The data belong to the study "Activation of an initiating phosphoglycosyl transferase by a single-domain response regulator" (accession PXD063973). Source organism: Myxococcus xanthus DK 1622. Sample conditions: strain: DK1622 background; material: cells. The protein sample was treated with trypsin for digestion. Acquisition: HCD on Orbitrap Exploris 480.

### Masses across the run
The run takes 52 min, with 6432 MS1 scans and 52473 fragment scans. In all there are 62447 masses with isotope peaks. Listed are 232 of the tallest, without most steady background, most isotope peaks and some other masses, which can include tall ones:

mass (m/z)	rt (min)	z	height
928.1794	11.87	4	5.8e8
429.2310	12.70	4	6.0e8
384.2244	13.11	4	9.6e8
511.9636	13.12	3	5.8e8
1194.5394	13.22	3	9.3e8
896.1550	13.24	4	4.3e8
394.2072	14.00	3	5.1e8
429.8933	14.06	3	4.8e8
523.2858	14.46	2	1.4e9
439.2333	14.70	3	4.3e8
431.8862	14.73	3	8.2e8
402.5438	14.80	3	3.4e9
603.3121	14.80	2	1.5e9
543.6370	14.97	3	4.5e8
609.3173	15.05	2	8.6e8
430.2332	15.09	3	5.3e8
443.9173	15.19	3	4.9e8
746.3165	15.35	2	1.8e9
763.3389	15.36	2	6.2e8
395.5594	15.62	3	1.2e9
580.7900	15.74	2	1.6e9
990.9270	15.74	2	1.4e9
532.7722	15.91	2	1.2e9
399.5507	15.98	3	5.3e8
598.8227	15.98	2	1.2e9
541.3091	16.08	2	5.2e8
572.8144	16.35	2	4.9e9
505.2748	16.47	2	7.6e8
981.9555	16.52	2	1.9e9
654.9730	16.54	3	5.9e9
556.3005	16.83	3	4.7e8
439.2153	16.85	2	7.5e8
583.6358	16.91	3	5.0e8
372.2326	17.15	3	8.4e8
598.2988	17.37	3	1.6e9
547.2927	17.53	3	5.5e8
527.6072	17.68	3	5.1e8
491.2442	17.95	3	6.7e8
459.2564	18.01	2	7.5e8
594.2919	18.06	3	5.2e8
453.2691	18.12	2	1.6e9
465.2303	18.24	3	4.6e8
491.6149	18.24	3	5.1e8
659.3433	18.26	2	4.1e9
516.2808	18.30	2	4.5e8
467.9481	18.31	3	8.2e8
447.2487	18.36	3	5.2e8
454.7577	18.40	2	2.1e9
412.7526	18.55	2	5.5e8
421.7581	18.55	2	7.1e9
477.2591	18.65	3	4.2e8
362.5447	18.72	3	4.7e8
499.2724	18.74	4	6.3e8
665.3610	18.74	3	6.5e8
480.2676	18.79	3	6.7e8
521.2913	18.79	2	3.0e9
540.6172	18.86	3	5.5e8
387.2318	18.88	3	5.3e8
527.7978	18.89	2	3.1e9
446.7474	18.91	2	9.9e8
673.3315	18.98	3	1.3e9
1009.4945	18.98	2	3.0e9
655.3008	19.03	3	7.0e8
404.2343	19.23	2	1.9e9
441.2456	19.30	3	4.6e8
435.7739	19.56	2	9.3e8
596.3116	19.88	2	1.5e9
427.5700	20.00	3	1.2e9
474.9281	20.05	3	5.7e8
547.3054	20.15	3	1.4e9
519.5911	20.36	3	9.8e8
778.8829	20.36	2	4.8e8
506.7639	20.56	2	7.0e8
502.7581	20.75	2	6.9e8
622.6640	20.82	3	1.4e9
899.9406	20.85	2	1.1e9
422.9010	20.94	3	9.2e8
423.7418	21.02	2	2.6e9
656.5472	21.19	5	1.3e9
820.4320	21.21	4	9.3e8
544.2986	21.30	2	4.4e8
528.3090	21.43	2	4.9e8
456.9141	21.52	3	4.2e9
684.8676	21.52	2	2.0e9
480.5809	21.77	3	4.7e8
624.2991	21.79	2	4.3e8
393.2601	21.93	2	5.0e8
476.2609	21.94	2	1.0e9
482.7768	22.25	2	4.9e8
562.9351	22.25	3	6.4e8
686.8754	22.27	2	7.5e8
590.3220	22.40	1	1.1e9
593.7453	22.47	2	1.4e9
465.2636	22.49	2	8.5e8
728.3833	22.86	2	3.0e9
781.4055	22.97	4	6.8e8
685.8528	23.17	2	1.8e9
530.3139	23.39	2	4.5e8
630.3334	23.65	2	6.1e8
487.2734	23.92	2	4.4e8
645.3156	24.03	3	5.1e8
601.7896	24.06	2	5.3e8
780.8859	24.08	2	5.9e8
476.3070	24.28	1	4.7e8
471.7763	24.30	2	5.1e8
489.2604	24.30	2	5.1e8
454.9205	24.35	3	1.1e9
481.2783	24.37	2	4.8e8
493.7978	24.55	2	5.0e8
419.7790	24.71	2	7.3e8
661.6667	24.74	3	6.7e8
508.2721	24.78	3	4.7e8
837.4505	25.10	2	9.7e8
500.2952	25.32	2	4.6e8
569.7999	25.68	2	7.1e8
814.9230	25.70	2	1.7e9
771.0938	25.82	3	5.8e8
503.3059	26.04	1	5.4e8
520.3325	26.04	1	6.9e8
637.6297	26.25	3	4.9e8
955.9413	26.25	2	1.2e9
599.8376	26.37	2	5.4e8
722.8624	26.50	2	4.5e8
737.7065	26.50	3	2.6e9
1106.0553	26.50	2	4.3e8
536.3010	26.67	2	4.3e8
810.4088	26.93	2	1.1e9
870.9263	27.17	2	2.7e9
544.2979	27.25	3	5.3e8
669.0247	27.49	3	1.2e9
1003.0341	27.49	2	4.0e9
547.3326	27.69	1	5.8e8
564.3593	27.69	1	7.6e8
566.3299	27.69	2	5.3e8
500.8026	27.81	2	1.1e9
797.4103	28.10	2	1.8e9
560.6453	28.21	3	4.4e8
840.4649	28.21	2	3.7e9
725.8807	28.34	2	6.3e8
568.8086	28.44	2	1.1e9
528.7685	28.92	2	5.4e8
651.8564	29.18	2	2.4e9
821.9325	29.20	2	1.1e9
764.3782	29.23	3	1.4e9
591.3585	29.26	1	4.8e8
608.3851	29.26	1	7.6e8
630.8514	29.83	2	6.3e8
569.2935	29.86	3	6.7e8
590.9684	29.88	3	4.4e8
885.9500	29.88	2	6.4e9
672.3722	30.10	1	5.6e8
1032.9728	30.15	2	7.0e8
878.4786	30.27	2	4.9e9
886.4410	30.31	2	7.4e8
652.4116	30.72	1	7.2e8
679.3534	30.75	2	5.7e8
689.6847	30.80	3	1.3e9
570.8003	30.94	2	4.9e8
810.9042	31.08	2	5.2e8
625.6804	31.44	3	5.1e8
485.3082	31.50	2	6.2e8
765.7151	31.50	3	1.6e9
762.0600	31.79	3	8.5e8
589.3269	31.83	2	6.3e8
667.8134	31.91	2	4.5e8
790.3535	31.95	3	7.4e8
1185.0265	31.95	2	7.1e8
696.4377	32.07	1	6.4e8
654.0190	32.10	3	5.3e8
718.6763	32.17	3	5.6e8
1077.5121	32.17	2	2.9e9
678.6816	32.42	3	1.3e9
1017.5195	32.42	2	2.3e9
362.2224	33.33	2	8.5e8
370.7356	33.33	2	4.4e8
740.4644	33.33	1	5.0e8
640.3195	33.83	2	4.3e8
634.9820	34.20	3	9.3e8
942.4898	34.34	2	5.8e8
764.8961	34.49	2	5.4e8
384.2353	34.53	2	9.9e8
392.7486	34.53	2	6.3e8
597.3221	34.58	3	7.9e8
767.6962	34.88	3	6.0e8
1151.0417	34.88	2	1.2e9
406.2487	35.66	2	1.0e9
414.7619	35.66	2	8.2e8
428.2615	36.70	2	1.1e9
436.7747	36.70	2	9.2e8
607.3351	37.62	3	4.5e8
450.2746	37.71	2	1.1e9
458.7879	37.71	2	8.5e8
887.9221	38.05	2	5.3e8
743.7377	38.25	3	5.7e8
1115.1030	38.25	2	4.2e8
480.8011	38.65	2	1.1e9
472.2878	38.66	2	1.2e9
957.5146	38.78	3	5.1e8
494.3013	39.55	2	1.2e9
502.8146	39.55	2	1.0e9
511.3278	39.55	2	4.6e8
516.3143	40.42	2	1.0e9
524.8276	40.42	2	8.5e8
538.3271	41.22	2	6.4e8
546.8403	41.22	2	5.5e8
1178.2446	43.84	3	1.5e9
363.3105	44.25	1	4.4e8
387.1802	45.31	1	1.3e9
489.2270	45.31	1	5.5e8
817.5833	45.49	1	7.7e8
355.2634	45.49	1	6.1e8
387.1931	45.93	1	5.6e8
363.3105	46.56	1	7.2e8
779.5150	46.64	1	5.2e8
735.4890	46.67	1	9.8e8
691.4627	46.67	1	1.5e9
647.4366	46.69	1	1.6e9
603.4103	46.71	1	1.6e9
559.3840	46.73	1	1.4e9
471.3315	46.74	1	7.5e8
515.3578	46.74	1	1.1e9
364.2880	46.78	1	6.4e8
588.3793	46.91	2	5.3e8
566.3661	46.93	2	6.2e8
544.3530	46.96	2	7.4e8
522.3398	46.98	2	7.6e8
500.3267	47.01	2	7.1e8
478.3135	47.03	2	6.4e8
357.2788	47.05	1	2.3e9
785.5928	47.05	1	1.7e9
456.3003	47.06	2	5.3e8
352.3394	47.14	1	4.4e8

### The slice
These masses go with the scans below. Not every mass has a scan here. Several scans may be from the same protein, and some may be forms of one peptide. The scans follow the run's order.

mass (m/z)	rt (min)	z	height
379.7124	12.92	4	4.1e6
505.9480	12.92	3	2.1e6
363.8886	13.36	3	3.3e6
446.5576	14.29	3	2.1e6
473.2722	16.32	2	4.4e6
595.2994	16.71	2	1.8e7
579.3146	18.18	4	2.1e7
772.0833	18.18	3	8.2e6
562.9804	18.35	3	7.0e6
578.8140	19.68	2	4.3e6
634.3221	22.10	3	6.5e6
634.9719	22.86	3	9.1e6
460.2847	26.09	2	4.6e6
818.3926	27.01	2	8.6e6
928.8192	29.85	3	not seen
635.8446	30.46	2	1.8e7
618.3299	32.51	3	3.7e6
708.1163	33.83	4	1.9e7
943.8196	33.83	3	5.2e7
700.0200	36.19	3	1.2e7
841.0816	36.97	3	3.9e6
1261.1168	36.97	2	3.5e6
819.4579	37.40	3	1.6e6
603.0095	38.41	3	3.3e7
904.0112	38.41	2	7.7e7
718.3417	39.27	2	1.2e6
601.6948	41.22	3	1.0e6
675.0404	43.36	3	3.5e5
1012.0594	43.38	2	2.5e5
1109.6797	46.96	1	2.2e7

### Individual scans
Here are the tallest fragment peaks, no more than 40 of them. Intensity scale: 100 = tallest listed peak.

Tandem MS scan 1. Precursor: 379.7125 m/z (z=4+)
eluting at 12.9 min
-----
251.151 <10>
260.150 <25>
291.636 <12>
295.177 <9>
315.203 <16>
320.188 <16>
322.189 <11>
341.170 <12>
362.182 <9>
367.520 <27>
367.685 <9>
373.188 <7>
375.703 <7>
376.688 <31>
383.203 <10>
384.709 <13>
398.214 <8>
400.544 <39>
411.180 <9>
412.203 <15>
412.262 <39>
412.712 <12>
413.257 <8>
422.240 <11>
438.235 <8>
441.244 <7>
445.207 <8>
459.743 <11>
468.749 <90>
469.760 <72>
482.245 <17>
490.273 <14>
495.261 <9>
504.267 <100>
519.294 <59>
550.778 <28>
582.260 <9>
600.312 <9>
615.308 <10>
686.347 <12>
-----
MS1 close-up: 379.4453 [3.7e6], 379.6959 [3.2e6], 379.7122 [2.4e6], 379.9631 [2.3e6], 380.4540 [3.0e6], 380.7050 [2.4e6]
Leading candidate: ALHTLREDAPPAPK
Assignment confidence: probable
Could also be: none
Marked peaks: 315.203 -> y3 | 322.189 -> b3 | 412.712 -> y8²⁺ | 459.743 -> b8-H2O²⁺ | 468.749 -> b8²⁺ | 482.245 -> y9-NH3²⁺ | 495.261 -> b9-H2O²⁺ | 504.267 -> b9²⁺

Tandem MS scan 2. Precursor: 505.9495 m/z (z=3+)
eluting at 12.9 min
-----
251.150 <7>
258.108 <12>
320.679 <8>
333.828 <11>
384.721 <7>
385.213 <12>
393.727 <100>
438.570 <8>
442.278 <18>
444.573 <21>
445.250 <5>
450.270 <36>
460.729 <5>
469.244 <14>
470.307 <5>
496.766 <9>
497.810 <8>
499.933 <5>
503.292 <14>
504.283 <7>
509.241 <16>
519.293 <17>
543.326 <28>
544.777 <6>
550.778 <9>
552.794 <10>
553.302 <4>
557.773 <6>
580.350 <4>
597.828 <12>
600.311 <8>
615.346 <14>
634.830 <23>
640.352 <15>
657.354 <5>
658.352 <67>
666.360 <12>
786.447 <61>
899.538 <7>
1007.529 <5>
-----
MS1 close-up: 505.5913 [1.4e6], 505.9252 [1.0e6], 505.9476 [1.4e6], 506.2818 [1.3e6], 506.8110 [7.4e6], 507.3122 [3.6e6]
Leading candidate: ALHTLREDAPPAPK
Assignment confidence: probable
Could also be: none
Marked peaks: 444.573 -> y12³⁺ | 552.794 -> b10²⁺ | 580.350 -> y6 | 597.828 -> y11²⁺ | 657.354 -> y12-H2O²⁺ | 666.360 -> y12²⁺ | 1007.529 -> b9
Probable co-eluting peptide: LLKDTPAVR/2 at m/z 506.81, with 442.278 -> y4 | 543.326 -> y5 | 658.352 -> y6 | 786.447 -> y7 | 899.538 -> y8

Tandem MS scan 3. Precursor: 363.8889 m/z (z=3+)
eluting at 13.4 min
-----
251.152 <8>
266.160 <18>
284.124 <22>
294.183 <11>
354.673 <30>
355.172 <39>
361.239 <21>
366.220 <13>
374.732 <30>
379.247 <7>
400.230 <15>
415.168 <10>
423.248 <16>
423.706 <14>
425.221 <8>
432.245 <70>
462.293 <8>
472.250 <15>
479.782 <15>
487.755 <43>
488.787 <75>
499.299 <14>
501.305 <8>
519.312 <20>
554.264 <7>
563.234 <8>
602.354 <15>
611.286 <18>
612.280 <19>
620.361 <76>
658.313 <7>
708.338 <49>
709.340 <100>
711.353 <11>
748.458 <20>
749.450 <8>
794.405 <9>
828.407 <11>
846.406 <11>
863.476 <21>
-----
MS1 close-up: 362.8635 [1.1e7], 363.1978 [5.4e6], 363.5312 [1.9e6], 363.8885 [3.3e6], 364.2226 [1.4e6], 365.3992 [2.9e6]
Leading candidate: LLDKTGTLTK
Assignment confidence: confident
Could also be: none
Marked peaks: 251.152 -> y5-H2O²⁺ | 361.239 -> y3 | 366.220 -> y7-NH3²⁺ | 374.732 -> y7²⁺ | 432.245 -> y8²⁺ | 462.293 -> y4 | 479.782 -> y9-H2O²⁺ | 488.787 -> y9²⁺ | 501.305 -> y5-H2O | 519.312 -> y5 | 602.354 -> y6-H2O | 620.361 -> y6 | 748.458 -> y7 | 863.476 -> y8
Probable co-eluting peptide: IKHPGEMFK/3 at m/z 362.86, with 294.183 -> y2 | 379.247 -> b3 | 425.221 -> y3 | 554.264 -> y4 | 611.286 -> y5 | 708.338 -> y6

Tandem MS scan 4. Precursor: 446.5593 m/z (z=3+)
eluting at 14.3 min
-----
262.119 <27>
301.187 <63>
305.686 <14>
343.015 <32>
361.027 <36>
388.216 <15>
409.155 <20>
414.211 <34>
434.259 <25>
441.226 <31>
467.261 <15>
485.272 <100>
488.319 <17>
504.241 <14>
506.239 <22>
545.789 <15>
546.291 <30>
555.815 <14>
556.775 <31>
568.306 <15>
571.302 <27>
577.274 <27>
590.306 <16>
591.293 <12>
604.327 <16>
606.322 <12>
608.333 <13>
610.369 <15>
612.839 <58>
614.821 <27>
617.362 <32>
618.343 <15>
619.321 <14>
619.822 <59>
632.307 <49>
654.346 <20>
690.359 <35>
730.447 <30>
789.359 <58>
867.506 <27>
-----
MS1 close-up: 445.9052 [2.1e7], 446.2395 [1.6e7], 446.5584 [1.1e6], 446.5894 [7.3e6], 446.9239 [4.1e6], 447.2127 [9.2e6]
Leading candidate: AIAAFGQEC[+57.0215]SRK
Assignment confidence: possible
Could also be: none
Marked peaks: 506.239 -> y8²⁺ | 577.274 -> y10²⁺ | 789.359 -> y6-H2O
Probable co-eluting peptide: NFM[+15.9949]PSPGK/2 at m/z 447.21, with 262.119 -> b2 | 301.187 -> y3 | 388.216 -> y4 | 409.155 -> b3 | 485.272 -> y5 | 632.307 -> y6

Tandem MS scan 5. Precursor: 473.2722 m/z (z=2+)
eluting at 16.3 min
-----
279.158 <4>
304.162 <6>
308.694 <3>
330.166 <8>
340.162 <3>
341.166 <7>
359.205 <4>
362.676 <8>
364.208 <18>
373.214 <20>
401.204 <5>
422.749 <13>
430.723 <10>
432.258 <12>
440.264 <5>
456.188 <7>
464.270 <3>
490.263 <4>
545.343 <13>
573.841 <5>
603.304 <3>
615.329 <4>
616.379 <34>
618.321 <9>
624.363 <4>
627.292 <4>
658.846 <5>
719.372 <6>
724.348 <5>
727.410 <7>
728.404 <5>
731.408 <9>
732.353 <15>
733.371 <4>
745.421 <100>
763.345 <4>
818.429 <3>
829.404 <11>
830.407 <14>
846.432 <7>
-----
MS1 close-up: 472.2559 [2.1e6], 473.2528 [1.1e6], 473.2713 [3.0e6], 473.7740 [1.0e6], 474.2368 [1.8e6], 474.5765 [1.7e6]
Leading candidate: TVEALKER
Assignment confidence: confident
Could also be: none
Marked peaks: 304.162 -> y2 | 308.694 -> y5²⁺ | 330.166 -> b3 | 364.208 -> y6-H2O²⁺ | 373.214 -> y6²⁺ | 401.204 -> b4 | 422.749 -> y7²⁺ | 432.258 -> y3 | 464.270 -> parent-H2O²⁺ | 545.343 -> y4 | 616.379 -> y5 | 727.410 -> y6-H2O | 728.404 -> y6-NH3 | 745.421 -> y6

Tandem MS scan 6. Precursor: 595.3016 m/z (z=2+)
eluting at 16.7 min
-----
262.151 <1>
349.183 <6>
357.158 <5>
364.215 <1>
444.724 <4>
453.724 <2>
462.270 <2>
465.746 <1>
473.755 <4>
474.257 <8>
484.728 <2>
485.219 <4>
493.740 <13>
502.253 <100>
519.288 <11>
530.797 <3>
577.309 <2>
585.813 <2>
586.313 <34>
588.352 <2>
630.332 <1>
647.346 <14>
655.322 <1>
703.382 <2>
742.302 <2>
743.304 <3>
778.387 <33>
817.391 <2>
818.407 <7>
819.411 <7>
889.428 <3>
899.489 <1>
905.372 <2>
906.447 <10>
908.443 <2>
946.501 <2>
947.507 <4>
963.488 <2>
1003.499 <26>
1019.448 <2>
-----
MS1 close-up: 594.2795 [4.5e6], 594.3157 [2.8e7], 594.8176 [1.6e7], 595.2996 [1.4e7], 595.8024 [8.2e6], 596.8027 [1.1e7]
Leading candidate: SVPQMQGISSR
Assignment confidence: confident
Could also be: none
Marked peaks: 262.151 -> y2 | 349.183 -> y3 | 357.158 -> internal-PQM | 444.724 -> y8-H2O²⁺ | 453.724 -> y8²⁺ | 462.270 -> y4 | 485.219 -> internal-PQMQ | 493.740 -> y9-NH3²⁺ | 502.253 -> y9²⁺ | 519.288 -> y5 | 647.346 -> y6 | 655.322 -> internal-PQMQGI | 778.387 -> y7 | 889.428 -> y8-NH3 | 906.447 -> y8 | 1003.499 -> y9

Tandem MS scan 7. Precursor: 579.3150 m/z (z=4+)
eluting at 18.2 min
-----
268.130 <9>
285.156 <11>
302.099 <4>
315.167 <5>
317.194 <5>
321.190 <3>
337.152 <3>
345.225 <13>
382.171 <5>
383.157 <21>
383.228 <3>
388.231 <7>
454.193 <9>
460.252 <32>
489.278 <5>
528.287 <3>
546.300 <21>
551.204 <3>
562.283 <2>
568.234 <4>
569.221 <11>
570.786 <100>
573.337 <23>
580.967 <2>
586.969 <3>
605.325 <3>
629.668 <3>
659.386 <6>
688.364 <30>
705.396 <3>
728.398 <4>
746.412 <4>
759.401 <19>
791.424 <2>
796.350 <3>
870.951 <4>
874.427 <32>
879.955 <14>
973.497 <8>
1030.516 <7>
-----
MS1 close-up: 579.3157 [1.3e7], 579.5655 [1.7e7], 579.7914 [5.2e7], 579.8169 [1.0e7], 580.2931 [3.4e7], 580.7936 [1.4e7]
Leading candidate: SNIIKPGSDAEKSQLSLGTAAAR
Assignment confidence: probable
Could also be: none
Marked peaks: 315.167 -> b3 | 317.194 -> y3 | 321.190 -> y7-H2O²⁺ | 388.231 -> y4 | 489.278 -> y5 | 528.287 -> y6-H2O | 546.300 -> y6 | 586.969 -> y18³⁺ | 629.668 -> y19³⁺ | 659.386 -> y7 | 746.412 -> y8 | 759.401 -> y15²⁺ | 870.951 -> y18-H2O²⁺ | 879.955 -> y18²⁺

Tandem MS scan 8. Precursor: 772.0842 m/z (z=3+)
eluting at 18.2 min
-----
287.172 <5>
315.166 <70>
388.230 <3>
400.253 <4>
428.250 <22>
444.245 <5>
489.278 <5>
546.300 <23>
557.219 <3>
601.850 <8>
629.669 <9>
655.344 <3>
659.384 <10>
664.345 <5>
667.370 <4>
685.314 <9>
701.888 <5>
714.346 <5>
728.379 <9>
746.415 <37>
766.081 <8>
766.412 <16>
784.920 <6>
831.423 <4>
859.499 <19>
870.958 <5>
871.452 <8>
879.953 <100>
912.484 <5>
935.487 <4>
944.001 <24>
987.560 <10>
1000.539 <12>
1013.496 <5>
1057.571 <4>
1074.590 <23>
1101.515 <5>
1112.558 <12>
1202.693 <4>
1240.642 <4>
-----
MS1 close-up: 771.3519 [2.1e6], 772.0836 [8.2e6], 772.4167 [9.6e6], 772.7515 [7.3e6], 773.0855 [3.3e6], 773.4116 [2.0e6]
The same neutral mass as scan 7, in a different charge state and at about the same time. The peaks in common include that scan's b3, y4, y5, y6, y7, y8 and y18²⁺.
Leading candidate: SNIIKPGSDAEKSQLSLGTAAAR
Assignment confidence: confident
Could also be: none
Marked peaks: 287.172 -> a3 | 315.166 -> b3 | 388.230 -> y4 | 400.253 -> a4 | 428.250 -> b4 | 489.278 -> y5 | 546.300 -> y6 | 557.219 -> internal-PGSDAE | 601.850 -> y12²⁺ | 655.344 -> b13-H2O²⁺ | 659.384 -> y7 | 664.345 -> b13²⁺ | 701.888 -> y14²⁺ | 728.379 -> b14²⁺ | 746.415 -> y8 | 766.081 -> parent-H2O³⁺ | 766.412 -> parent-NH3³⁺ | 784.920 -> b15²⁺ | 831.423 -> y17²⁺ | 859.499 -> y9 | 879.953 -> y18²⁺ | 912.484 -> b9 | 935.487 -> y19-NH3²⁺ | 944.001 -> y19²⁺ | 987.560 -> y10 | 1000.539 -> y20²⁺ | 1057.571 -> y11-NH3 | 1074.590 -> y11 | 1112.558 -> b11 | 1202.693 -> y12 | 1240.642 -> b12

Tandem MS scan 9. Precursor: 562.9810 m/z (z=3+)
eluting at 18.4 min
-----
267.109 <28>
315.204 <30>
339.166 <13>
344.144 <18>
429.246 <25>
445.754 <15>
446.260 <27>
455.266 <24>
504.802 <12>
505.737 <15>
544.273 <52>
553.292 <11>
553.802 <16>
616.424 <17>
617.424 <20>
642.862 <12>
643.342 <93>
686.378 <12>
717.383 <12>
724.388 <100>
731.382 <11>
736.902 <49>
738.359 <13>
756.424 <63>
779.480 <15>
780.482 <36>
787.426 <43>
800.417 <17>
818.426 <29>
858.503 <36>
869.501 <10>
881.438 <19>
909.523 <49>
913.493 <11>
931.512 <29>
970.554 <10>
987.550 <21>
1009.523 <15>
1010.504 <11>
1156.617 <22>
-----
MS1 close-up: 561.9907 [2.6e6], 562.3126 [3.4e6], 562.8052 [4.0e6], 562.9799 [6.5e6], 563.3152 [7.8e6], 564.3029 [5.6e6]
Leading candidate: ITTSKGETLLVDNPAK
Assignment confidence: confident
Could also be: none
Marked peaks: 315.204 -> y3 | 429.246 -> y4 | 544.273 -> y5 | 642.862 -> y12²⁺ | 643.342 -> y6 | 686.378 -> y13²⁺ | 717.383 -> b7 | 736.902 -> y14²⁺ | 756.424 -> y7 | 787.426 -> y15²⁺ | 800.417 -> b8-H2O | 818.426 -> b8 | 869.501 -> y8 | 913.493 -> b9-H2O | 931.512 -> b9 | 970.554 -> y9 | 1156.617 -> y11

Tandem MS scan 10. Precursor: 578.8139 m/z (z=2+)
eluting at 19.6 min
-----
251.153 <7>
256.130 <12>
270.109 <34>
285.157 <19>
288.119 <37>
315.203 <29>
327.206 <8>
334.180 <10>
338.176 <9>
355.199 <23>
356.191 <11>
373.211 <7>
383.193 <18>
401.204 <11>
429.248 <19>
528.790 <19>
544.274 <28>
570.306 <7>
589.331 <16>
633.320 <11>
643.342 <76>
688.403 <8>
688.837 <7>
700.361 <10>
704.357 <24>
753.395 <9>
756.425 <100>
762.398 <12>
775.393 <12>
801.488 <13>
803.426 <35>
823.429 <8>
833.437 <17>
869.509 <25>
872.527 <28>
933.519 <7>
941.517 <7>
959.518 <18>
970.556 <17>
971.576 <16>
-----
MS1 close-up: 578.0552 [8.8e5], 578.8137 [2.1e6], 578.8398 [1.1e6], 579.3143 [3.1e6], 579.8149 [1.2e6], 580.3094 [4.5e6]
Against scan 9, this peptide measures about 530.31 Da lighter. Recurring here: that scan's y3, y4, y5, y6, y7, y8 and y9. Moved by the same mass: that scan's b8 to 288.119 (b3 here), b9 to 401.204 (b4 here).
Leading candidate: GETLLVDNPAK
Assignment confidence: confident
Could also be: none
Marked peaks: 270.109 -> b3-H2O | 288.119 -> b3 | 315.203 -> y3 | 373.211 -> a4 | 383.193 -> b4-H2O | 401.204 -> b4 | 429.248 -> y4 | 544.274 -> y5 | 570.306 -> parent-NH3²⁺ | 643.342 -> y6 | 756.425 -> y7 | 869.509 -> y8 | 970.556 -> y9

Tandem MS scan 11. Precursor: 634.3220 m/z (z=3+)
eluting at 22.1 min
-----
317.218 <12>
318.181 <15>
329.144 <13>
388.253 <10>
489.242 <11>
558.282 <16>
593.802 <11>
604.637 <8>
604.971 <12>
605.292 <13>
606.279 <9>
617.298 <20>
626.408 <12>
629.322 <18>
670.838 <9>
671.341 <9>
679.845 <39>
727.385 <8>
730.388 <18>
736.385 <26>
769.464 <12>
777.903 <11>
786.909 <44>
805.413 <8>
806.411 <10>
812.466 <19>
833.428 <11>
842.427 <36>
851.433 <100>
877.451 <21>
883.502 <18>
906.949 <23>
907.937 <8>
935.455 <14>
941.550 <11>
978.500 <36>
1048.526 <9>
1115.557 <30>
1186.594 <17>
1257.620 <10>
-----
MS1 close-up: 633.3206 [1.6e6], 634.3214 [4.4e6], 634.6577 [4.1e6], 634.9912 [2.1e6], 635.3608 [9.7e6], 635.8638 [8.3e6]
Leading candidate: AQETLTAAHTFLQQDAR
Assignment confidence: confident
Could also be: none
Marked peaks: 329.144 -> b3 | 489.242 -> y4 | 558.282 -> y9²⁺ | 593.802 -> y10²⁺ | 617.298 -> y5 | 629.322 -> y11²⁺ | 670.838 -> y12-H2O²⁺ | 671.341 -> y12-NH3²⁺ | 679.845 -> y12²⁺ | 727.385 -> y13-H2O²⁺ | 730.388 -> y6 | 736.385 -> y13²⁺ | 777.903 -> y14-H2O²⁺ | 786.909 -> y14²⁺ | 842.427 -> y15-H2O²⁺ | 851.433 -> y15²⁺ | 877.451 -> y7 | 906.949 -> y16-NH3²⁺ | 978.500 -> y8 | 1115.557 -> y9 | 1186.594 -> y10 | 1257.620 -> y11

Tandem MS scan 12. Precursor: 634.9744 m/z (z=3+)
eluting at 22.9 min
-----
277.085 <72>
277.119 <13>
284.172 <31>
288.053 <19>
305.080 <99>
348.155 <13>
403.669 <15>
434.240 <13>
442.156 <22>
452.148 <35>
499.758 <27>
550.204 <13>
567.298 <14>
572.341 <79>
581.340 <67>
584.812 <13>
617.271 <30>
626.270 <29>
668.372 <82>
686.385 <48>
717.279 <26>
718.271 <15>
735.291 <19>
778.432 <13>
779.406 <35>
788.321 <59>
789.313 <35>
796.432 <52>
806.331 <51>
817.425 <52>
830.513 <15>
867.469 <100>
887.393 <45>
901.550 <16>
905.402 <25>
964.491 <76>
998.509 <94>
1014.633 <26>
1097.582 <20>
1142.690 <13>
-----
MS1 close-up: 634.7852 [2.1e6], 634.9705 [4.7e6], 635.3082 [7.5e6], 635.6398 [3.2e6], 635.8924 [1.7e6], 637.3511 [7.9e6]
Leading candidate: QQSDFEAVMAQSPSLHK
Assignment confidence: confident
Could also be: none
Marked peaks: 277.119 -> internal-FE | 284.172 -> y2 | 348.155 -> internal-FEA | 434.240 -> y8²⁺ | 442.156 -> b4-NH3 | 499.758 -> y9²⁺ | 581.340 -> y5 | 584.812 -> y11²⁺ | 668.372 -> y6 | 717.279 -> b6-H2O | 718.271 -> b6-NH3 | 735.291 -> b6 | 779.406 -> y7-NH3 | 788.321 -> b7-H2O | 789.313 -> b7-NH3 | 796.432 -> y7 | 806.331 -> b7 | 867.469 -> y8 | 887.393 -> b8-H2O | 905.402 -> b8 | 998.509 -> y9 | 1097.582 -> y10

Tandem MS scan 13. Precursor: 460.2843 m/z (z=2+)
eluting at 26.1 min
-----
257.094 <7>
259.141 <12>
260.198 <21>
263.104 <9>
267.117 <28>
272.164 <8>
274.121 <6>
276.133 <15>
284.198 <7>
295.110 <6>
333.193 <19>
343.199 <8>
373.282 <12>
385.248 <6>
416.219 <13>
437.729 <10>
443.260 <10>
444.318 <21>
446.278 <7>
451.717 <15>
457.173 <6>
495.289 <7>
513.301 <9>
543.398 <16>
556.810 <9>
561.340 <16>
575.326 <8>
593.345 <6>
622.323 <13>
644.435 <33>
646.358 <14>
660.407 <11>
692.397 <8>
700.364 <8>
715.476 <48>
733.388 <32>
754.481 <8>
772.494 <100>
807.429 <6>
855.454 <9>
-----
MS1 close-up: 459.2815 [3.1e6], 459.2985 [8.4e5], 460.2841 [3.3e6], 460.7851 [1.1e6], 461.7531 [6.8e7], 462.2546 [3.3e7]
Leading candidate: FGATVALLK
Assignment confidence: confident
Could also be: none
Marked peaks: 260.198 -> y2 | 276.133 -> b3 | 284.198 -> internal-VAL | 343.199 -> internal-ATVA | 373.282 -> y3 | 385.248 -> internal-TVAL | 444.318 -> y4 | 644.435 -> y6 | 715.476 -> y7 | 754.481 -> y8-H2O | 772.494 -> y8

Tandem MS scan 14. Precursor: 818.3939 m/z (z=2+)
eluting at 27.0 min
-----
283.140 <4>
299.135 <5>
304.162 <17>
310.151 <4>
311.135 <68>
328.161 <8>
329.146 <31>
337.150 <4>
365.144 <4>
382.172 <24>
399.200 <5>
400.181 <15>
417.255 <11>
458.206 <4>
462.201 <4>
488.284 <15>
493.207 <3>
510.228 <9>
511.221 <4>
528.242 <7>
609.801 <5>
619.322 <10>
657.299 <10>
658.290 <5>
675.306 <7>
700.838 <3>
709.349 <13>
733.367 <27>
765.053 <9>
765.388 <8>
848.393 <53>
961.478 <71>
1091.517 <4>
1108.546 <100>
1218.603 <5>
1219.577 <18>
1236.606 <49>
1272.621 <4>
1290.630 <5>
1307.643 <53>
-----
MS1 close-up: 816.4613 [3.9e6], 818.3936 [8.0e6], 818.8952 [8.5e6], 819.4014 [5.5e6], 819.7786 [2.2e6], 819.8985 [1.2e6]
Leading candidate: EAQAQFLDNMAIER
Assignment confidence: confident
Could also be: none
Marked peaks: 304.162 -> y2 | 311.135 -> b3-H2O | 328.161 -> internal-QAQ | 329.146 -> b3 | 382.172 -> b4-H2O | 399.200 -> internal-AQAQ | 400.181 -> b4 | 488.284 -> y4 | 510.228 -> b5-H2O | 528.242 -> b5 | 609.801 -> y10-H2O²⁺ | 619.322 -> y5 | 657.299 -> b6-H2O | 658.290 -> b6-NH3 | 675.306 -> b6 | 709.349 -> y12-H2O²⁺ | 733.367 -> y6 | 848.393 -> y7 | 961.478 -> y8 | 1091.517 -> y9-NH3 | 1108.546 -> y9 | 1218.603 -> y10-H2O | 1219.577 -> y10-NH3 | 1236.606 -> y10 | 1307.643 -> y11

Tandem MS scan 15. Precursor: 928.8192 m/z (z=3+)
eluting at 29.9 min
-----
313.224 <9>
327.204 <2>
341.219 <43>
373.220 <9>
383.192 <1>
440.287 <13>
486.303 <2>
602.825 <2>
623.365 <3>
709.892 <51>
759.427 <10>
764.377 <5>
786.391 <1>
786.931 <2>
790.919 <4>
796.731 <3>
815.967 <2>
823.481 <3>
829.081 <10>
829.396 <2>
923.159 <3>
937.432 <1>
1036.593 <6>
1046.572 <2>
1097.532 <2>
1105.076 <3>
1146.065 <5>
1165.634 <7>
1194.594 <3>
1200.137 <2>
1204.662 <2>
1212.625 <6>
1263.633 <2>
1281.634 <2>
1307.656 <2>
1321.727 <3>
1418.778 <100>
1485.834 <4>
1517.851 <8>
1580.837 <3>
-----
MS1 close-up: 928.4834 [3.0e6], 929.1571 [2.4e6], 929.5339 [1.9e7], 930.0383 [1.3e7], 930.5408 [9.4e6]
Leading candidate: AGEKNQGVIGLHPGTIPDEIEAGLNVR
Assignment confidence: possible
Could also be: none
Marked peaks: 602.825 -> b12²⁺ | 786.931 -> b16²⁺ | 790.919 -> y15²⁺ | 923.159 -> parent-NH3³⁺ | 1105.076 -> b22-H2O²⁺ | 1194.594 -> y11-H2O | 1200.137 -> y23²⁺ | 1204.662 -> b12 | 1212.625 -> y11 | 1580.837 -> y15
Probable co-eluting peptide: NLLVPGVEGGVTVHIPTR/2 at m/z 929.53, with 341.219 -> b3 | 373.220 -> y3 | 440.287 -> b4 | 486.303 -> y4 | 623.365 -> y5 | 823.481 -> y7 | 1036.593 -> y10 | 1165.634 -> y11 | 1321.727 -> y13 | 1418.778 -> y14 | 1517.851 -> y15

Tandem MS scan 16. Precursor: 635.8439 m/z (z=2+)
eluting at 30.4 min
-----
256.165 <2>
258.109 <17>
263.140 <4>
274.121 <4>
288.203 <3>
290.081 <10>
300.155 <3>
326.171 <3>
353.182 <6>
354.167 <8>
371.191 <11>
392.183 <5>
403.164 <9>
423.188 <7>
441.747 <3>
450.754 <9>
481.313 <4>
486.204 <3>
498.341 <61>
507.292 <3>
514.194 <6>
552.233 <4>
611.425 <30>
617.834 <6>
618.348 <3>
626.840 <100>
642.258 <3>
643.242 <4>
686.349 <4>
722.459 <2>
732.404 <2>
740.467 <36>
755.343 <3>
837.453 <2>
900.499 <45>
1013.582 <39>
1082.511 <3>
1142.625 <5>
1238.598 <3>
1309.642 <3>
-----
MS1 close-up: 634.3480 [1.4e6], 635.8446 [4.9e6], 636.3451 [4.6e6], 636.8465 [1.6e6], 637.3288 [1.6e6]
Leading candidate: QELC[+57.0215]ELPLLR
Assignment confidence: confident
Could also be: none
Marked peaks: 258.109 -> b2 | 274.121 -> internal-LC[+57.0215] | 288.203 -> y2 | 290.081 -> internal-C[+57.0215]E | 353.182 -> b3-H2O | 354.167 -> b3-NH3 | 371.191 -> b3 | 403.164 -> internal-ELC[+57.0215] | 441.747 -> y7-H2O²⁺ | 450.754 -> y7²⁺ | 481.313 -> y4-NH3 | 498.341 -> y4 | 507.292 -> y8²⁺ | 514.194 -> b4-NH3 | 611.425 -> y5 | 626.840 -> parent-H2O²⁺ | 642.258 -> b5-H2O | 643.242 -> b5-NH3 | 722.459 -> y6-H2O | 740.467 -> y6 | 755.343 -> b6-H2O | 900.499 -> y7 | 1013.582 -> y8 | 1142.625 -> y9

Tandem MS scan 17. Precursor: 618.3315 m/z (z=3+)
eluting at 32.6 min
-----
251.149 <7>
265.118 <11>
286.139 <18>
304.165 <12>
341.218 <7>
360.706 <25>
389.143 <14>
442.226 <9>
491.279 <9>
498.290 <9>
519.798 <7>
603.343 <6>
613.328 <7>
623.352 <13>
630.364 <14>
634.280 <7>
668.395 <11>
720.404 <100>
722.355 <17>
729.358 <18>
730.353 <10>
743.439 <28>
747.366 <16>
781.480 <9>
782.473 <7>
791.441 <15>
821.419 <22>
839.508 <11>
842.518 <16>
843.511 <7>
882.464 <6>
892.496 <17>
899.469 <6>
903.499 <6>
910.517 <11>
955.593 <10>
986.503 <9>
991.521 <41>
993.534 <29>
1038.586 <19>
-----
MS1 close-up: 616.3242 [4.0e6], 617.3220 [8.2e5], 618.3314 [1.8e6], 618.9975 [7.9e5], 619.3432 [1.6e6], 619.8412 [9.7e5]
Leading candidate: EYNLNLITTAPSVVYR
Assignment confidence: probable
Could also be: none
Marked peaks: 265.118 -> a2 | 341.218 -> internal-LNL | 360.706 -> y6²⁺ | 389.143 -> b3-H2O | 623.352 -> y5 | 634.280 -> b5 | 720.404 -> y6 | 729.358 -> b6-H2O | 747.366 -> b6 | 791.441 -> y7 | 892.496 -> y8 | 993.534 -> y9

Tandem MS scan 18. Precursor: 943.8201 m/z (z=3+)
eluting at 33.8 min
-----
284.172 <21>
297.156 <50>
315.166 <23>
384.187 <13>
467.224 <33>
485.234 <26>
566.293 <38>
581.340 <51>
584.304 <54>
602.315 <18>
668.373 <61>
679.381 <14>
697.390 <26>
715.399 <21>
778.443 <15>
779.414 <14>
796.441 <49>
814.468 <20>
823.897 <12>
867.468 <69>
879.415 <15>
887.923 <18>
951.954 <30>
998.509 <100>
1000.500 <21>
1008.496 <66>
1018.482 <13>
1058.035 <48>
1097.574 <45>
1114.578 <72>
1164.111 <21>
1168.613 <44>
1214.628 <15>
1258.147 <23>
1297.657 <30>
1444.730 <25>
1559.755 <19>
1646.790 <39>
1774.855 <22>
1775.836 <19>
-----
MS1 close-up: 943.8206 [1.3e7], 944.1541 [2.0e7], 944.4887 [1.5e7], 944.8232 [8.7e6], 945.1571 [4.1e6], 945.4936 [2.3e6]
Against scan 12, this peptide measures about 926.54 Da heavier. Shared peaks include scan 12's y2, y5, y6, y8, y9 and y10.
Leading candidate: AATASTVLVLQQSDFEAVMAQSPSLHK
Assignment confidence: confident
Could also be: none
Marked peaks: 284.172 -> y2 | 297.156 -> b4-H2O | 315.166 -> b4 | 384.187 -> b5-H2O | 485.234 -> b6-H2O | 581.340 -> y5 | 584.304 -> b7-H2O | 602.315 -> b7 | 668.373 -> y6 | 697.390 -> b8-H2O | 715.399 -> b8 | 814.468 -> b9 | 823.897 -> y15²⁺ | 867.468 -> y8 | 879.415 -> y16-NH3²⁺ | 887.923 -> y16²⁺ | 951.954 -> y17²⁺ | 998.509 -> y9 | 1008.496 -> y18²⁺ | 1058.035 -> y19²⁺ | 1097.574 -> y10 | 1114.578 -> y20²⁺ | 1164.111 -> y21²⁺ | 1168.613 -> y11 | 1214.628 -> y22²⁺ | 1258.147 -> y23²⁺ | 1297.657 -> y12 | 1444.730 -> y13 | 1559.755 -> y14 | 1646.790 -> y15 | 1774.855 -> y16

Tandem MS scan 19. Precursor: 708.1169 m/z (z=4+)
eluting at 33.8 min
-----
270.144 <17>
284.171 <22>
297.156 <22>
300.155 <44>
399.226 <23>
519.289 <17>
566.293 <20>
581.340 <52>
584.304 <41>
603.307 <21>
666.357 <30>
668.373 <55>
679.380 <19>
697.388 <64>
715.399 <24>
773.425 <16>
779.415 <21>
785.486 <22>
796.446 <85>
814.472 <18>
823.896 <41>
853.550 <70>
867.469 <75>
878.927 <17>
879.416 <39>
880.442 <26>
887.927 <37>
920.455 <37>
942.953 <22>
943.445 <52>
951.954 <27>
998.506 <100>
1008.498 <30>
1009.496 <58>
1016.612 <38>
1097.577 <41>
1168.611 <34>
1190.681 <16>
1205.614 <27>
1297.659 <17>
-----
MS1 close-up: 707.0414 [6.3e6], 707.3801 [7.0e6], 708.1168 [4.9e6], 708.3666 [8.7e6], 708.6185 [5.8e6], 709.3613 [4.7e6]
Same neutral mass as scan 18, in a different charge state and at about the same time. Shared peaks include that scan's y9, y10, y11, y12, y15²⁺, y16²⁺, y17²⁺ and y18²⁺.
Leading candidate: AATASTVLVLQQSDFEAVMAQSPSLHK
Assignment confidence: confident
Could also be: none
Marked peaks: 284.171 -> y2 | 297.156 -> b4-H2O | 300.155 -> internal-EAV | 581.340 -> y5 | 584.304 -> b7-H2O | 668.373 -> y6 | 697.388 -> b8-H2O | 715.399 -> b8 | 814.472 -> b9 | 823.896 -> y15²⁺ | 867.469 -> y8 | 878.927 -> y16-H2O²⁺ | 879.416 -> y16-NH3²⁺ | 887.927 -> y16²⁺ | 942.953 -> y17-H2O²⁺ | 943.445 -> y17-NH3²⁺ | 951.954 -> y17²⁺ | 998.506 -> y9 | 1008.498 -> y18²⁺ | 1097.577 -> y10 | 1168.611 -> y11 | 1297.659 -> y12

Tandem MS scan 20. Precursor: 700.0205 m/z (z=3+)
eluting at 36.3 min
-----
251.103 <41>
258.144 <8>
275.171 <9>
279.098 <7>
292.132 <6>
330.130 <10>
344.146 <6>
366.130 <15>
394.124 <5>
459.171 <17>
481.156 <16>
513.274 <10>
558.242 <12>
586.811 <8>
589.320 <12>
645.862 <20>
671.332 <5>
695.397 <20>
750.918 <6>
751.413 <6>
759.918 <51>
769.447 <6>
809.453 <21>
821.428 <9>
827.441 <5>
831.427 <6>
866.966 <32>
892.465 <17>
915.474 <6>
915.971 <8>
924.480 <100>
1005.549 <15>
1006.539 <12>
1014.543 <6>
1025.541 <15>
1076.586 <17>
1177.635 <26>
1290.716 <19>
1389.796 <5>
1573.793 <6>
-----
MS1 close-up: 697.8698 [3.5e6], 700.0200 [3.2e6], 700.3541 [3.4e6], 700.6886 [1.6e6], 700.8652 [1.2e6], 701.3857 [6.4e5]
Leading candidate: SYDDVEVLTALANRFEQK
Assignment confidence: confident
Could also be: none
Marked peaks: 251.103 -> b2 | 258.144 -> y2-NH3 | 275.171 -> y2 | 279.098 -> internal-YD | 330.130 -> internal-DDV | 344.146 -> internal-DVE | 366.130 -> b3 | 394.124 -> internal-YDD | 459.171 -> internal-DDVE | 481.156 -> b4 | 589.320 -> y10²⁺ | 645.862 -> y11²⁺ | 695.397 -> y12²⁺ | 750.918 -> y13-H2O²⁺ | 759.918 -> y13²⁺ | 809.453 -> y14²⁺ | 821.428 -> y6 | 866.966 -> y15²⁺ | 892.465 -> y7 | 915.474 -> y16-H2O²⁺ | 915.971 -> y16-NH3²⁺ | 924.480 -> y16²⁺ | 1005.549 -> y8 | 1076.586 -> y9 | 1177.635 -> y10 | 1290.716 -> y11 | 1389.796 -> y12

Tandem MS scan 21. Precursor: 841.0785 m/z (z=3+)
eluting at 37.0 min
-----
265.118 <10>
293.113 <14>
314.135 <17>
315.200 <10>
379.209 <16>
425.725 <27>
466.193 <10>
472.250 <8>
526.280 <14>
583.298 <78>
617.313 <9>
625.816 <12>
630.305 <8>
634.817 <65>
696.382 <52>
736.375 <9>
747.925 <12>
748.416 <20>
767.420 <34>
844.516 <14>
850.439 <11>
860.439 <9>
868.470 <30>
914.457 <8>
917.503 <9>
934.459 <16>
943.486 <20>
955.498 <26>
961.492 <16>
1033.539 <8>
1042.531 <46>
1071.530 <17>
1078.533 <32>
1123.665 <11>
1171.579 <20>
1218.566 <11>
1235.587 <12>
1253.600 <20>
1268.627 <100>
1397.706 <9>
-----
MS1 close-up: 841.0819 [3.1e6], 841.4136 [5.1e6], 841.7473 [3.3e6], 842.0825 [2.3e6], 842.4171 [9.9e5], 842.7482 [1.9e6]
Leading candidate: LVLNDSAFTYEPESSTALGFGFR
Assignment confidence: confident
Could also be: none
Marked peaks: 265.118 -> internal-TY | 293.113 -> internal-YE | 314.135 -> internal-PES | 379.209 -> y3 | 526.280 -> y4 | 583.298 -> y5 | 625.816 -> y12-H2O²⁺ | 634.817 -> y12²⁺ | 696.382 -> y6 | 767.420 -> y7 | 868.470 -> y8 | 943.486 -> b9-H2O | 955.498 -> y9 | 961.492 -> b9 | 1042.531 -> y10 | 1171.579 -> y11 | 1235.587 -> b11-H2O | 1253.600 -> b11 | 1268.627 -> y12

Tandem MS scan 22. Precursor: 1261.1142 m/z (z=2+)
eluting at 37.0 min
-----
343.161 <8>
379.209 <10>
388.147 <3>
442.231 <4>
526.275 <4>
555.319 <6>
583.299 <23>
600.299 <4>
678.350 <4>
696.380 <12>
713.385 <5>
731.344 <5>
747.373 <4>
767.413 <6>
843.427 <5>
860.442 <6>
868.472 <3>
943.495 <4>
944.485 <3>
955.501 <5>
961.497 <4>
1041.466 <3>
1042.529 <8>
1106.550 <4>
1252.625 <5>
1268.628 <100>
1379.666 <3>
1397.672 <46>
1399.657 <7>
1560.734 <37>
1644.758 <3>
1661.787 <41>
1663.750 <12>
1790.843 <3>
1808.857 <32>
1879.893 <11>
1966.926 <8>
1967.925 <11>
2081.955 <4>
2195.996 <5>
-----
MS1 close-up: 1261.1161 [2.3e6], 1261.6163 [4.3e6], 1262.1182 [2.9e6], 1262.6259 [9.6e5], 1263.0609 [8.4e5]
The same neutral mass as scan 21, in a different charge state and at about the same time. The peaks in common include that scan's y4, y5, y6, y7, y8, y9, y10 and y12.
Leading candidate: LVLNDSAFTYEPESSTALGFGFR
Assignment confidence: confident
Could also be: none
Marked peaks: 343.161 -> internal-LND | 379.209 -> y3 | 388.147 -> internal-NDSA | 442.231 -> internal-VLND | 526.275 -> y4 | 555.319 -> b5 | 583.299 -> y5 | 696.380 -> y6 | 713.385 -> b7 | 767.413 -> y7 | 843.427 -> b8-NH3 | 860.442 -> b8 | 868.472 -> y8 | 943.495 -> b9-H2O | 944.485 -> b9-NH3 | 955.501 -> y9 | 961.497 -> b9 | 1041.466 -> y19²⁺ | 1042.529 -> y10 | 1106.550 -> b10-H2O | 1252.625 -> parent-NH3²⁺ | 1268.628 -> y12 | 1379.666 -> y13-H2O | 1397.672 -> y13 | 1560.734 -> y14 | 1644.758 -> y15-NH3 | 1661.787 -> y15 | 1790.843 -> y16-H2O | 1808.857 -> y16 | 1879.893 -> y17 | 1966.926 -> y18 | 1967.925 -> y18 isotope | 2081.955 -> y19 | 2195.996 -> y20

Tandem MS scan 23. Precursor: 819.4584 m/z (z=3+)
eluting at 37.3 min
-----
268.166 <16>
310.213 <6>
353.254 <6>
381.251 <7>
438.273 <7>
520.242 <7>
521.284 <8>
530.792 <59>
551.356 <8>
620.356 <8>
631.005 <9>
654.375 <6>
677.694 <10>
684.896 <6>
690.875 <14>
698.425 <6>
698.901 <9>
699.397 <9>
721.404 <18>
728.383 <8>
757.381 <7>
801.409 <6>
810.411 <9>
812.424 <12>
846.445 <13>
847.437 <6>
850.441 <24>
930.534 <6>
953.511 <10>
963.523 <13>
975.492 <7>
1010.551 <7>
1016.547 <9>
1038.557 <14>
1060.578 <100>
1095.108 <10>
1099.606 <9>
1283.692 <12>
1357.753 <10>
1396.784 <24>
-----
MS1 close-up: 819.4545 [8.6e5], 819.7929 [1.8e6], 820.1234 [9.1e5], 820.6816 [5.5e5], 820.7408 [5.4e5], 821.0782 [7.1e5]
Leading candidate: APVLGIFGTKDPSIPLETVQAFR
Assignment confidence: confident
Could also be: none
Marked peaks: 268.166 -> b3 | 310.213 -> internal-PVL | 353.254 -> a4 | 381.251 -> b4 | 438.273 -> b5 | 521.284 -> y4 | 530.792 -> y9²⁺ | 551.356 -> b6 | 620.356 -> y5 | 698.425 -> b7 | 698.901 -> b14²⁺ | 699.397 -> b14²⁺ isotope | 721.404 -> y6 | 728.383 -> y13-NH3²⁺ | 850.441 -> y7 | 953.511 -> y17²⁺ | 963.523 -> y8 | 1038.557 -> y19²⁺ | 1060.578 -> y9 | 1095.108 -> y20²⁺ | 1099.606 -> b11 | 1283.692 -> b13 | 1357.753 -> y12 | 1396.784 -> b14

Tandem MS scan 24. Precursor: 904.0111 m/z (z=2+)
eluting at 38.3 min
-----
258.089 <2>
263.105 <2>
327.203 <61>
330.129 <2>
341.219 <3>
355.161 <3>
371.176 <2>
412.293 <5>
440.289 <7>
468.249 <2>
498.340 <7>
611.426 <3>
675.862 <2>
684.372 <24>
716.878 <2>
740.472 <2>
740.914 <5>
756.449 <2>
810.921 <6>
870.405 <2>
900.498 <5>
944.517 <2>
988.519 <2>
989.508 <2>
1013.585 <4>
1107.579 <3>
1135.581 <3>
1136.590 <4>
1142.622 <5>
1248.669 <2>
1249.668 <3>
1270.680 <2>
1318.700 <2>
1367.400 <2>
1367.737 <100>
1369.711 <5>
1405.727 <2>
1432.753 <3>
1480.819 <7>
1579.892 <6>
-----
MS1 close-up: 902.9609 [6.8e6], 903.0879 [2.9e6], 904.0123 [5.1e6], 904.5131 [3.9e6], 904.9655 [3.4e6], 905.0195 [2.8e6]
Against scan 16, this peptide measures about 536.33 Da heavier. Recurring here: that scan's y4, y5, y6, y7, y8 and y9.
Leading candidate: VQVIPQELC[+57.0215]ELPLLR
Assignment confidence: confident
Could also be: none
Marked peaks: 327.203 -> b3 | 341.219 -> internal-QVI | 355.161 -> internal-PQE | 412.293 -> a4 | 440.289 -> b4 | 468.249 -> internal-IPQE | 498.340 -> y4 | 611.426 -> y5 | 675.862 -> y11-NH3²⁺ | 684.372 -> y11²⁺ | 740.472 -> y6 | 740.914 -> y12²⁺ | 900.498 -> y7 | 1013.585 -> y8 | 1142.622 -> y9 | 1270.680 -> y10 | 1367.737 -> y11 | 1480.819 -> y12 | 1579.892 -> y13

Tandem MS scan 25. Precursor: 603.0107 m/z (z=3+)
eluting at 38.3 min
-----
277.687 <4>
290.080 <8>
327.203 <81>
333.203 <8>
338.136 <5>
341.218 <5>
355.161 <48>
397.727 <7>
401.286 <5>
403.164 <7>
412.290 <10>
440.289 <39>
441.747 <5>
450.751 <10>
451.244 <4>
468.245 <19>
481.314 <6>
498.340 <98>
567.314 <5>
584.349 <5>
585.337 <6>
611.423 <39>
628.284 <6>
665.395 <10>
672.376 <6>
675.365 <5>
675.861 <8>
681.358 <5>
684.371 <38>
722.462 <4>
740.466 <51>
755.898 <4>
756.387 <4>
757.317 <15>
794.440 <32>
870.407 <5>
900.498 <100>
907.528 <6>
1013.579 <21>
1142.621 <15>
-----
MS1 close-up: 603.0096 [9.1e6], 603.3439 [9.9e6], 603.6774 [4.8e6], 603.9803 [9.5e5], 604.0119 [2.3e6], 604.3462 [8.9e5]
The same neutral mass as scan 24, in a different charge state and at about the same time. The peaks in common include that scan's b4, y4, y5, y6, y7, y8, y9 and y11²⁺.
Leading candidate: VQVIPQELC[+57.0215]ELPLLR
Assignment confidence: confident
Could also be: none
Marked peaks: 290.080 -> internal-C[+57.0215]E | 327.203 -> b3 | 341.218 -> internal-QVI | 355.161 -> internal-PQE | 401.286 -> y3 | 403.164 -> internal-ELC[+57.0215] | 412.290 -> a4 | 440.289 -> b4 | 441.747 -> y7-H2O²⁺ | 450.751 -> y7²⁺ | 468.245 -> internal-IPQE | 481.314 -> y4-NH3 | 498.340 -> y4 | 611.423 -> y5 | 665.395 -> b6 | 675.365 -> y11-H2O²⁺ | 675.861 -> y11-NH3²⁺ | 684.371 -> y11²⁺ | 722.462 -> y6-H2O | 740.466 -> y6 | 757.317 -> internal-PQELC[+57.0215]E | 794.440 -> b7 | 900.498 -> y7 | 907.528 -> b8 | 1013.579 -> y8 | 1142.621 -> y9

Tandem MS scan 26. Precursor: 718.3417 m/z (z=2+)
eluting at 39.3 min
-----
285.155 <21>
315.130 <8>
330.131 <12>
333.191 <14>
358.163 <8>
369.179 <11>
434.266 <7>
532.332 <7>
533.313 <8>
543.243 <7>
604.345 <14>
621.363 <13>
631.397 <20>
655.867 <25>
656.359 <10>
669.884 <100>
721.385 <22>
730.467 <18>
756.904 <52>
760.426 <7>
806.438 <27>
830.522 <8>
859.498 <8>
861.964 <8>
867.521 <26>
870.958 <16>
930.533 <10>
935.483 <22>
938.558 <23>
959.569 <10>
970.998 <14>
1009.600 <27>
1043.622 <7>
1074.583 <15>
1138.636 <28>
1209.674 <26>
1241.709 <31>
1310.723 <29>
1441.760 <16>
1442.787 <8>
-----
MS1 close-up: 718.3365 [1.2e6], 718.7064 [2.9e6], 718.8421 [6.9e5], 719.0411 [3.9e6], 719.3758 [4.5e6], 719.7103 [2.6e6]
Leading candidate: DDMDELLATVWK
Assignment confidence: probable
Could also be: none
Marked peaks: 333.191 -> y2 | 533.313 -> y4 | 604.345 -> y5 | 830.522 -> y7 | 959.569 -> y8 | 1074.583 -> y9

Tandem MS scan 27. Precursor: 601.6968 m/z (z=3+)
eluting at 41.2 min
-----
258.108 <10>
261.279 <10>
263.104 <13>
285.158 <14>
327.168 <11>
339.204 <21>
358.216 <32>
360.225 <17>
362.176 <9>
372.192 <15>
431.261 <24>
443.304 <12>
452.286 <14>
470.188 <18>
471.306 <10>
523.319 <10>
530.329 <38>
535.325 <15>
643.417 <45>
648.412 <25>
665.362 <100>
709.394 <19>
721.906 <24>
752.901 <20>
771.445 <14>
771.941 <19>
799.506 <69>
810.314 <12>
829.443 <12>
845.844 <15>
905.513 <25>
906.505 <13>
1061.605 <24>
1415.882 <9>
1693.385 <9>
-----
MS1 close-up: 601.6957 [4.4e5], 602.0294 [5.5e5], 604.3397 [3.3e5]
Leading candidate: PVPQLIAGEVGVLVANVK
Assignment confidence: confident
Could also be: none
Marked peaks: 258.108 -> internal-AGE | 285.158 -> internal-VAN | 339.204 -> internal-PQL | 360.225 -> y3 | 431.261 -> y4 | 452.286 -> internal-PQLI | 530.329 -> y5 | 535.325 -> b5 | 643.417 -> y6 | 648.412 -> b6 | 799.506 -> y8 | 905.513 -> b9 | 1061.605 -> b11

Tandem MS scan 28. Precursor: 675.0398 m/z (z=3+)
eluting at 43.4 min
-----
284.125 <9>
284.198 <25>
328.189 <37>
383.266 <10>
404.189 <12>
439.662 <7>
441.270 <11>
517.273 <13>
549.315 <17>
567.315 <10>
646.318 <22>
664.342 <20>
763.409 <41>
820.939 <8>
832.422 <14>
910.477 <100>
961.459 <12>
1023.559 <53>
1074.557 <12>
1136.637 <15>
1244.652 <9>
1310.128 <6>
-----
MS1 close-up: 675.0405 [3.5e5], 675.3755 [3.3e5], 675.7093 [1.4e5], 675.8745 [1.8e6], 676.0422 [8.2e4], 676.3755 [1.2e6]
Leading candidate: AVLVPDALGILESVEIGRGD
Assignment confidence: probable
Could also be: none
Marked peaks: 284.125 -> internal-PDA | 284.198 -> b3 | 383.266 -> b4 | 404.189 -> y4 | 517.273 -> y5 | 567.315 -> internal-PDALGI | 646.318 -> y6 | 820.939 -> y16²⁺ | 832.422 -> y8 | 961.459 -> y9 | 1244.652 -> y12

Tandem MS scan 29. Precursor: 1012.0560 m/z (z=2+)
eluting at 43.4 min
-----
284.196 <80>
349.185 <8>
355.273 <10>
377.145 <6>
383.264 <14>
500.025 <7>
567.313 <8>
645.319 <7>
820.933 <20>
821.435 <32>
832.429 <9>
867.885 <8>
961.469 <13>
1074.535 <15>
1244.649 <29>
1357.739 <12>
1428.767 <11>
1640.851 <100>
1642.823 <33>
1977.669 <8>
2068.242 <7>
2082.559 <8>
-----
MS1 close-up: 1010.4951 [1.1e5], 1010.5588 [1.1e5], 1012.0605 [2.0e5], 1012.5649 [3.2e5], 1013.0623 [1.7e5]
Same neutral mass as scan 28, in a different charge state and at about the same time. The peaks in common include scan 28's b3, b4, y8, y9, y12 and y16²⁺.
Leading candidate: AVLVPDALGILESVEIGRGD
Assignment confidence: probable
Could also be: none
Marked peaks: 284.196 -> b3 | 355.273 -> a4 | 383.264 -> b4 | 567.313 -> internal-PDALGI | 820.933 -> y16²⁺ | 821.435 -> y16²⁺ isotope | 832.429 -> y8 | 961.469 -> y9 | 1074.535 -> y10 | 1244.649 -> y12 | 1357.739 -> y13 | 1428.767 -> y14 | 1640.851 -> y16

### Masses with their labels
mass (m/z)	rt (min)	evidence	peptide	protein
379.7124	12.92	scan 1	ALHTLREDAPPAPK	Dienelactone hydrolase family protein (Q1CWK1)
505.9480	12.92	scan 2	ALHTLREDAPPAPK	Dienelactone hydrolase family protein (Q1CWK1)
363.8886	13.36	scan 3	LLDKTGTLTK	lepA
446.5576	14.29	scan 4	AIAAFGQEC[+57.0215]SRK (uncertain)	Cyclic nucleotide-binding domain protein (Q1CYZ6), if the peptide is right
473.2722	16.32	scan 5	TVEALKER	Cyclic nucleotide-binding domain protein (Q1CYZ6)
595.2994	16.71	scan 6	SVPQMQGISSR	Cyclic nucleotide-binding domain protein (Q1CYZ6)
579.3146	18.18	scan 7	SNIIKPGSDAEKSQLSLGTAAAR	Cyclic nucleotide-binding domain protein (Q1CYZ6)
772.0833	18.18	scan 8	SNIIKPGSDAEKSQLSLGTAAAR	Cyclic nucleotide-binding domain protein (Q1CYZ6)
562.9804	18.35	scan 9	ITTSKGETLLVDNPAK	lepA
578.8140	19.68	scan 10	GETLLVDNPAK	lepA
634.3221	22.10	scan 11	AQETLTAAHTFLQQDAR	Dienelactone hydrolase family protein (Q1CWK1)
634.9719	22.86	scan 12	QQSDFEAVMAQSPSLHK	Cyclic nucleotide-binding domain protein (Q1CYZ6)
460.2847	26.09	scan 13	FGATVALLK	Uncharacterized protein (Q1D8V7)
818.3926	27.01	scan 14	EAQAQFLDNMAIER	lepA
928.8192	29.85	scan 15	AGEKNQGVIGLHPGTIPDEIEAGLNVR (uncertain)	Cyclic nucleotide-binding domain protein (Q1CYZ6), if the peptide is right
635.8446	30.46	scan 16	QELC[+57.0215]ELPLLR	Cyclic nucleotide-binding domain protein (Q1CYZ6)
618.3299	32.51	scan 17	EYNLNLITTAPSVVYR	lepA
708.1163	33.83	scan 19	AATASTVLVLQQSDFEAVMAQSPSLHK	Cyclic nucleotide-binding domain protein (Q1CYZ6)
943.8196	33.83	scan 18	AATASTVLVLQQSDFEAVMAQSPSLHK	Cyclic nucleotide-binding domain protein (Q1CYZ6)
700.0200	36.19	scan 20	SYDDVEVLTALANRFEQK	Cyclic nucleotide-binding domain protein (Q1CYZ6)
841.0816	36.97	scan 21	LVLNDSAFTYEPESSTALGFGFR	lepA
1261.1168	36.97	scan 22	LVLNDSAFTYEPESSTALGFGFR	lepA
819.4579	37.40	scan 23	APVLGIFGTKDPSIPLETVQAFR	Dienelactone hydrolase family protein (Q1CWK1)
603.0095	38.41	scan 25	VQVIPQELC[+57.0215]ELPLLR	Cyclic nucleotide-binding domain protein (Q1CYZ6)
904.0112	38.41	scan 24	VQVIPQELC[+57.0215]ELPLLR	Cyclic nucleotide-binding domain protein (Q1CYZ6)
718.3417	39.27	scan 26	DDMDELLATVWK	Cyclic nucleotide-binding domain protein (Q1CYZ6)
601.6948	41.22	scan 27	PVPQLIAGEVGVLVANVK	lepA
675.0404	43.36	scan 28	AVLVPDALGILESVEIGRGD	Cyclic nucleotide-binding domain protein (Q1CYZ6)
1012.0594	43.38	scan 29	AVLVPDALGILESVEIGRGD	Cyclic nucleotide-binding domain protein (Q1CYZ6)
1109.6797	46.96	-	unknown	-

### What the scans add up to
- Scans 1, 2, 11 and 23: 3 peptides of Dienelactone hydrolase family protein (MXAN_7109, Q1CWK1). These scans cover residues 42-55, 137-153 and 203-225 of its 276 residues.
- Scans 3, 9, 10, 14, 17, 21, 22 and 27: 7 peptides of Elongation factor 4 (lepA, Q1D6M1). These scans cover residues 28-37, 39-52, 250-267, 321-343 and 362-393 of its 603 residues.
- Scans 5, 6, 7, 8, 12, 16, 18, 19, 20, 24, 25, 26, 28 and 29: 10 peptides of Cyclic nucleotide-binding domain protein (MXAN_6248, Q1CYZ6). These scans cover residues 2-24, 32-42, 82-114, 181-207, 287-294, 327-338 and 450-469 of its 469 residues. Scans 4 and 15 may belong here too.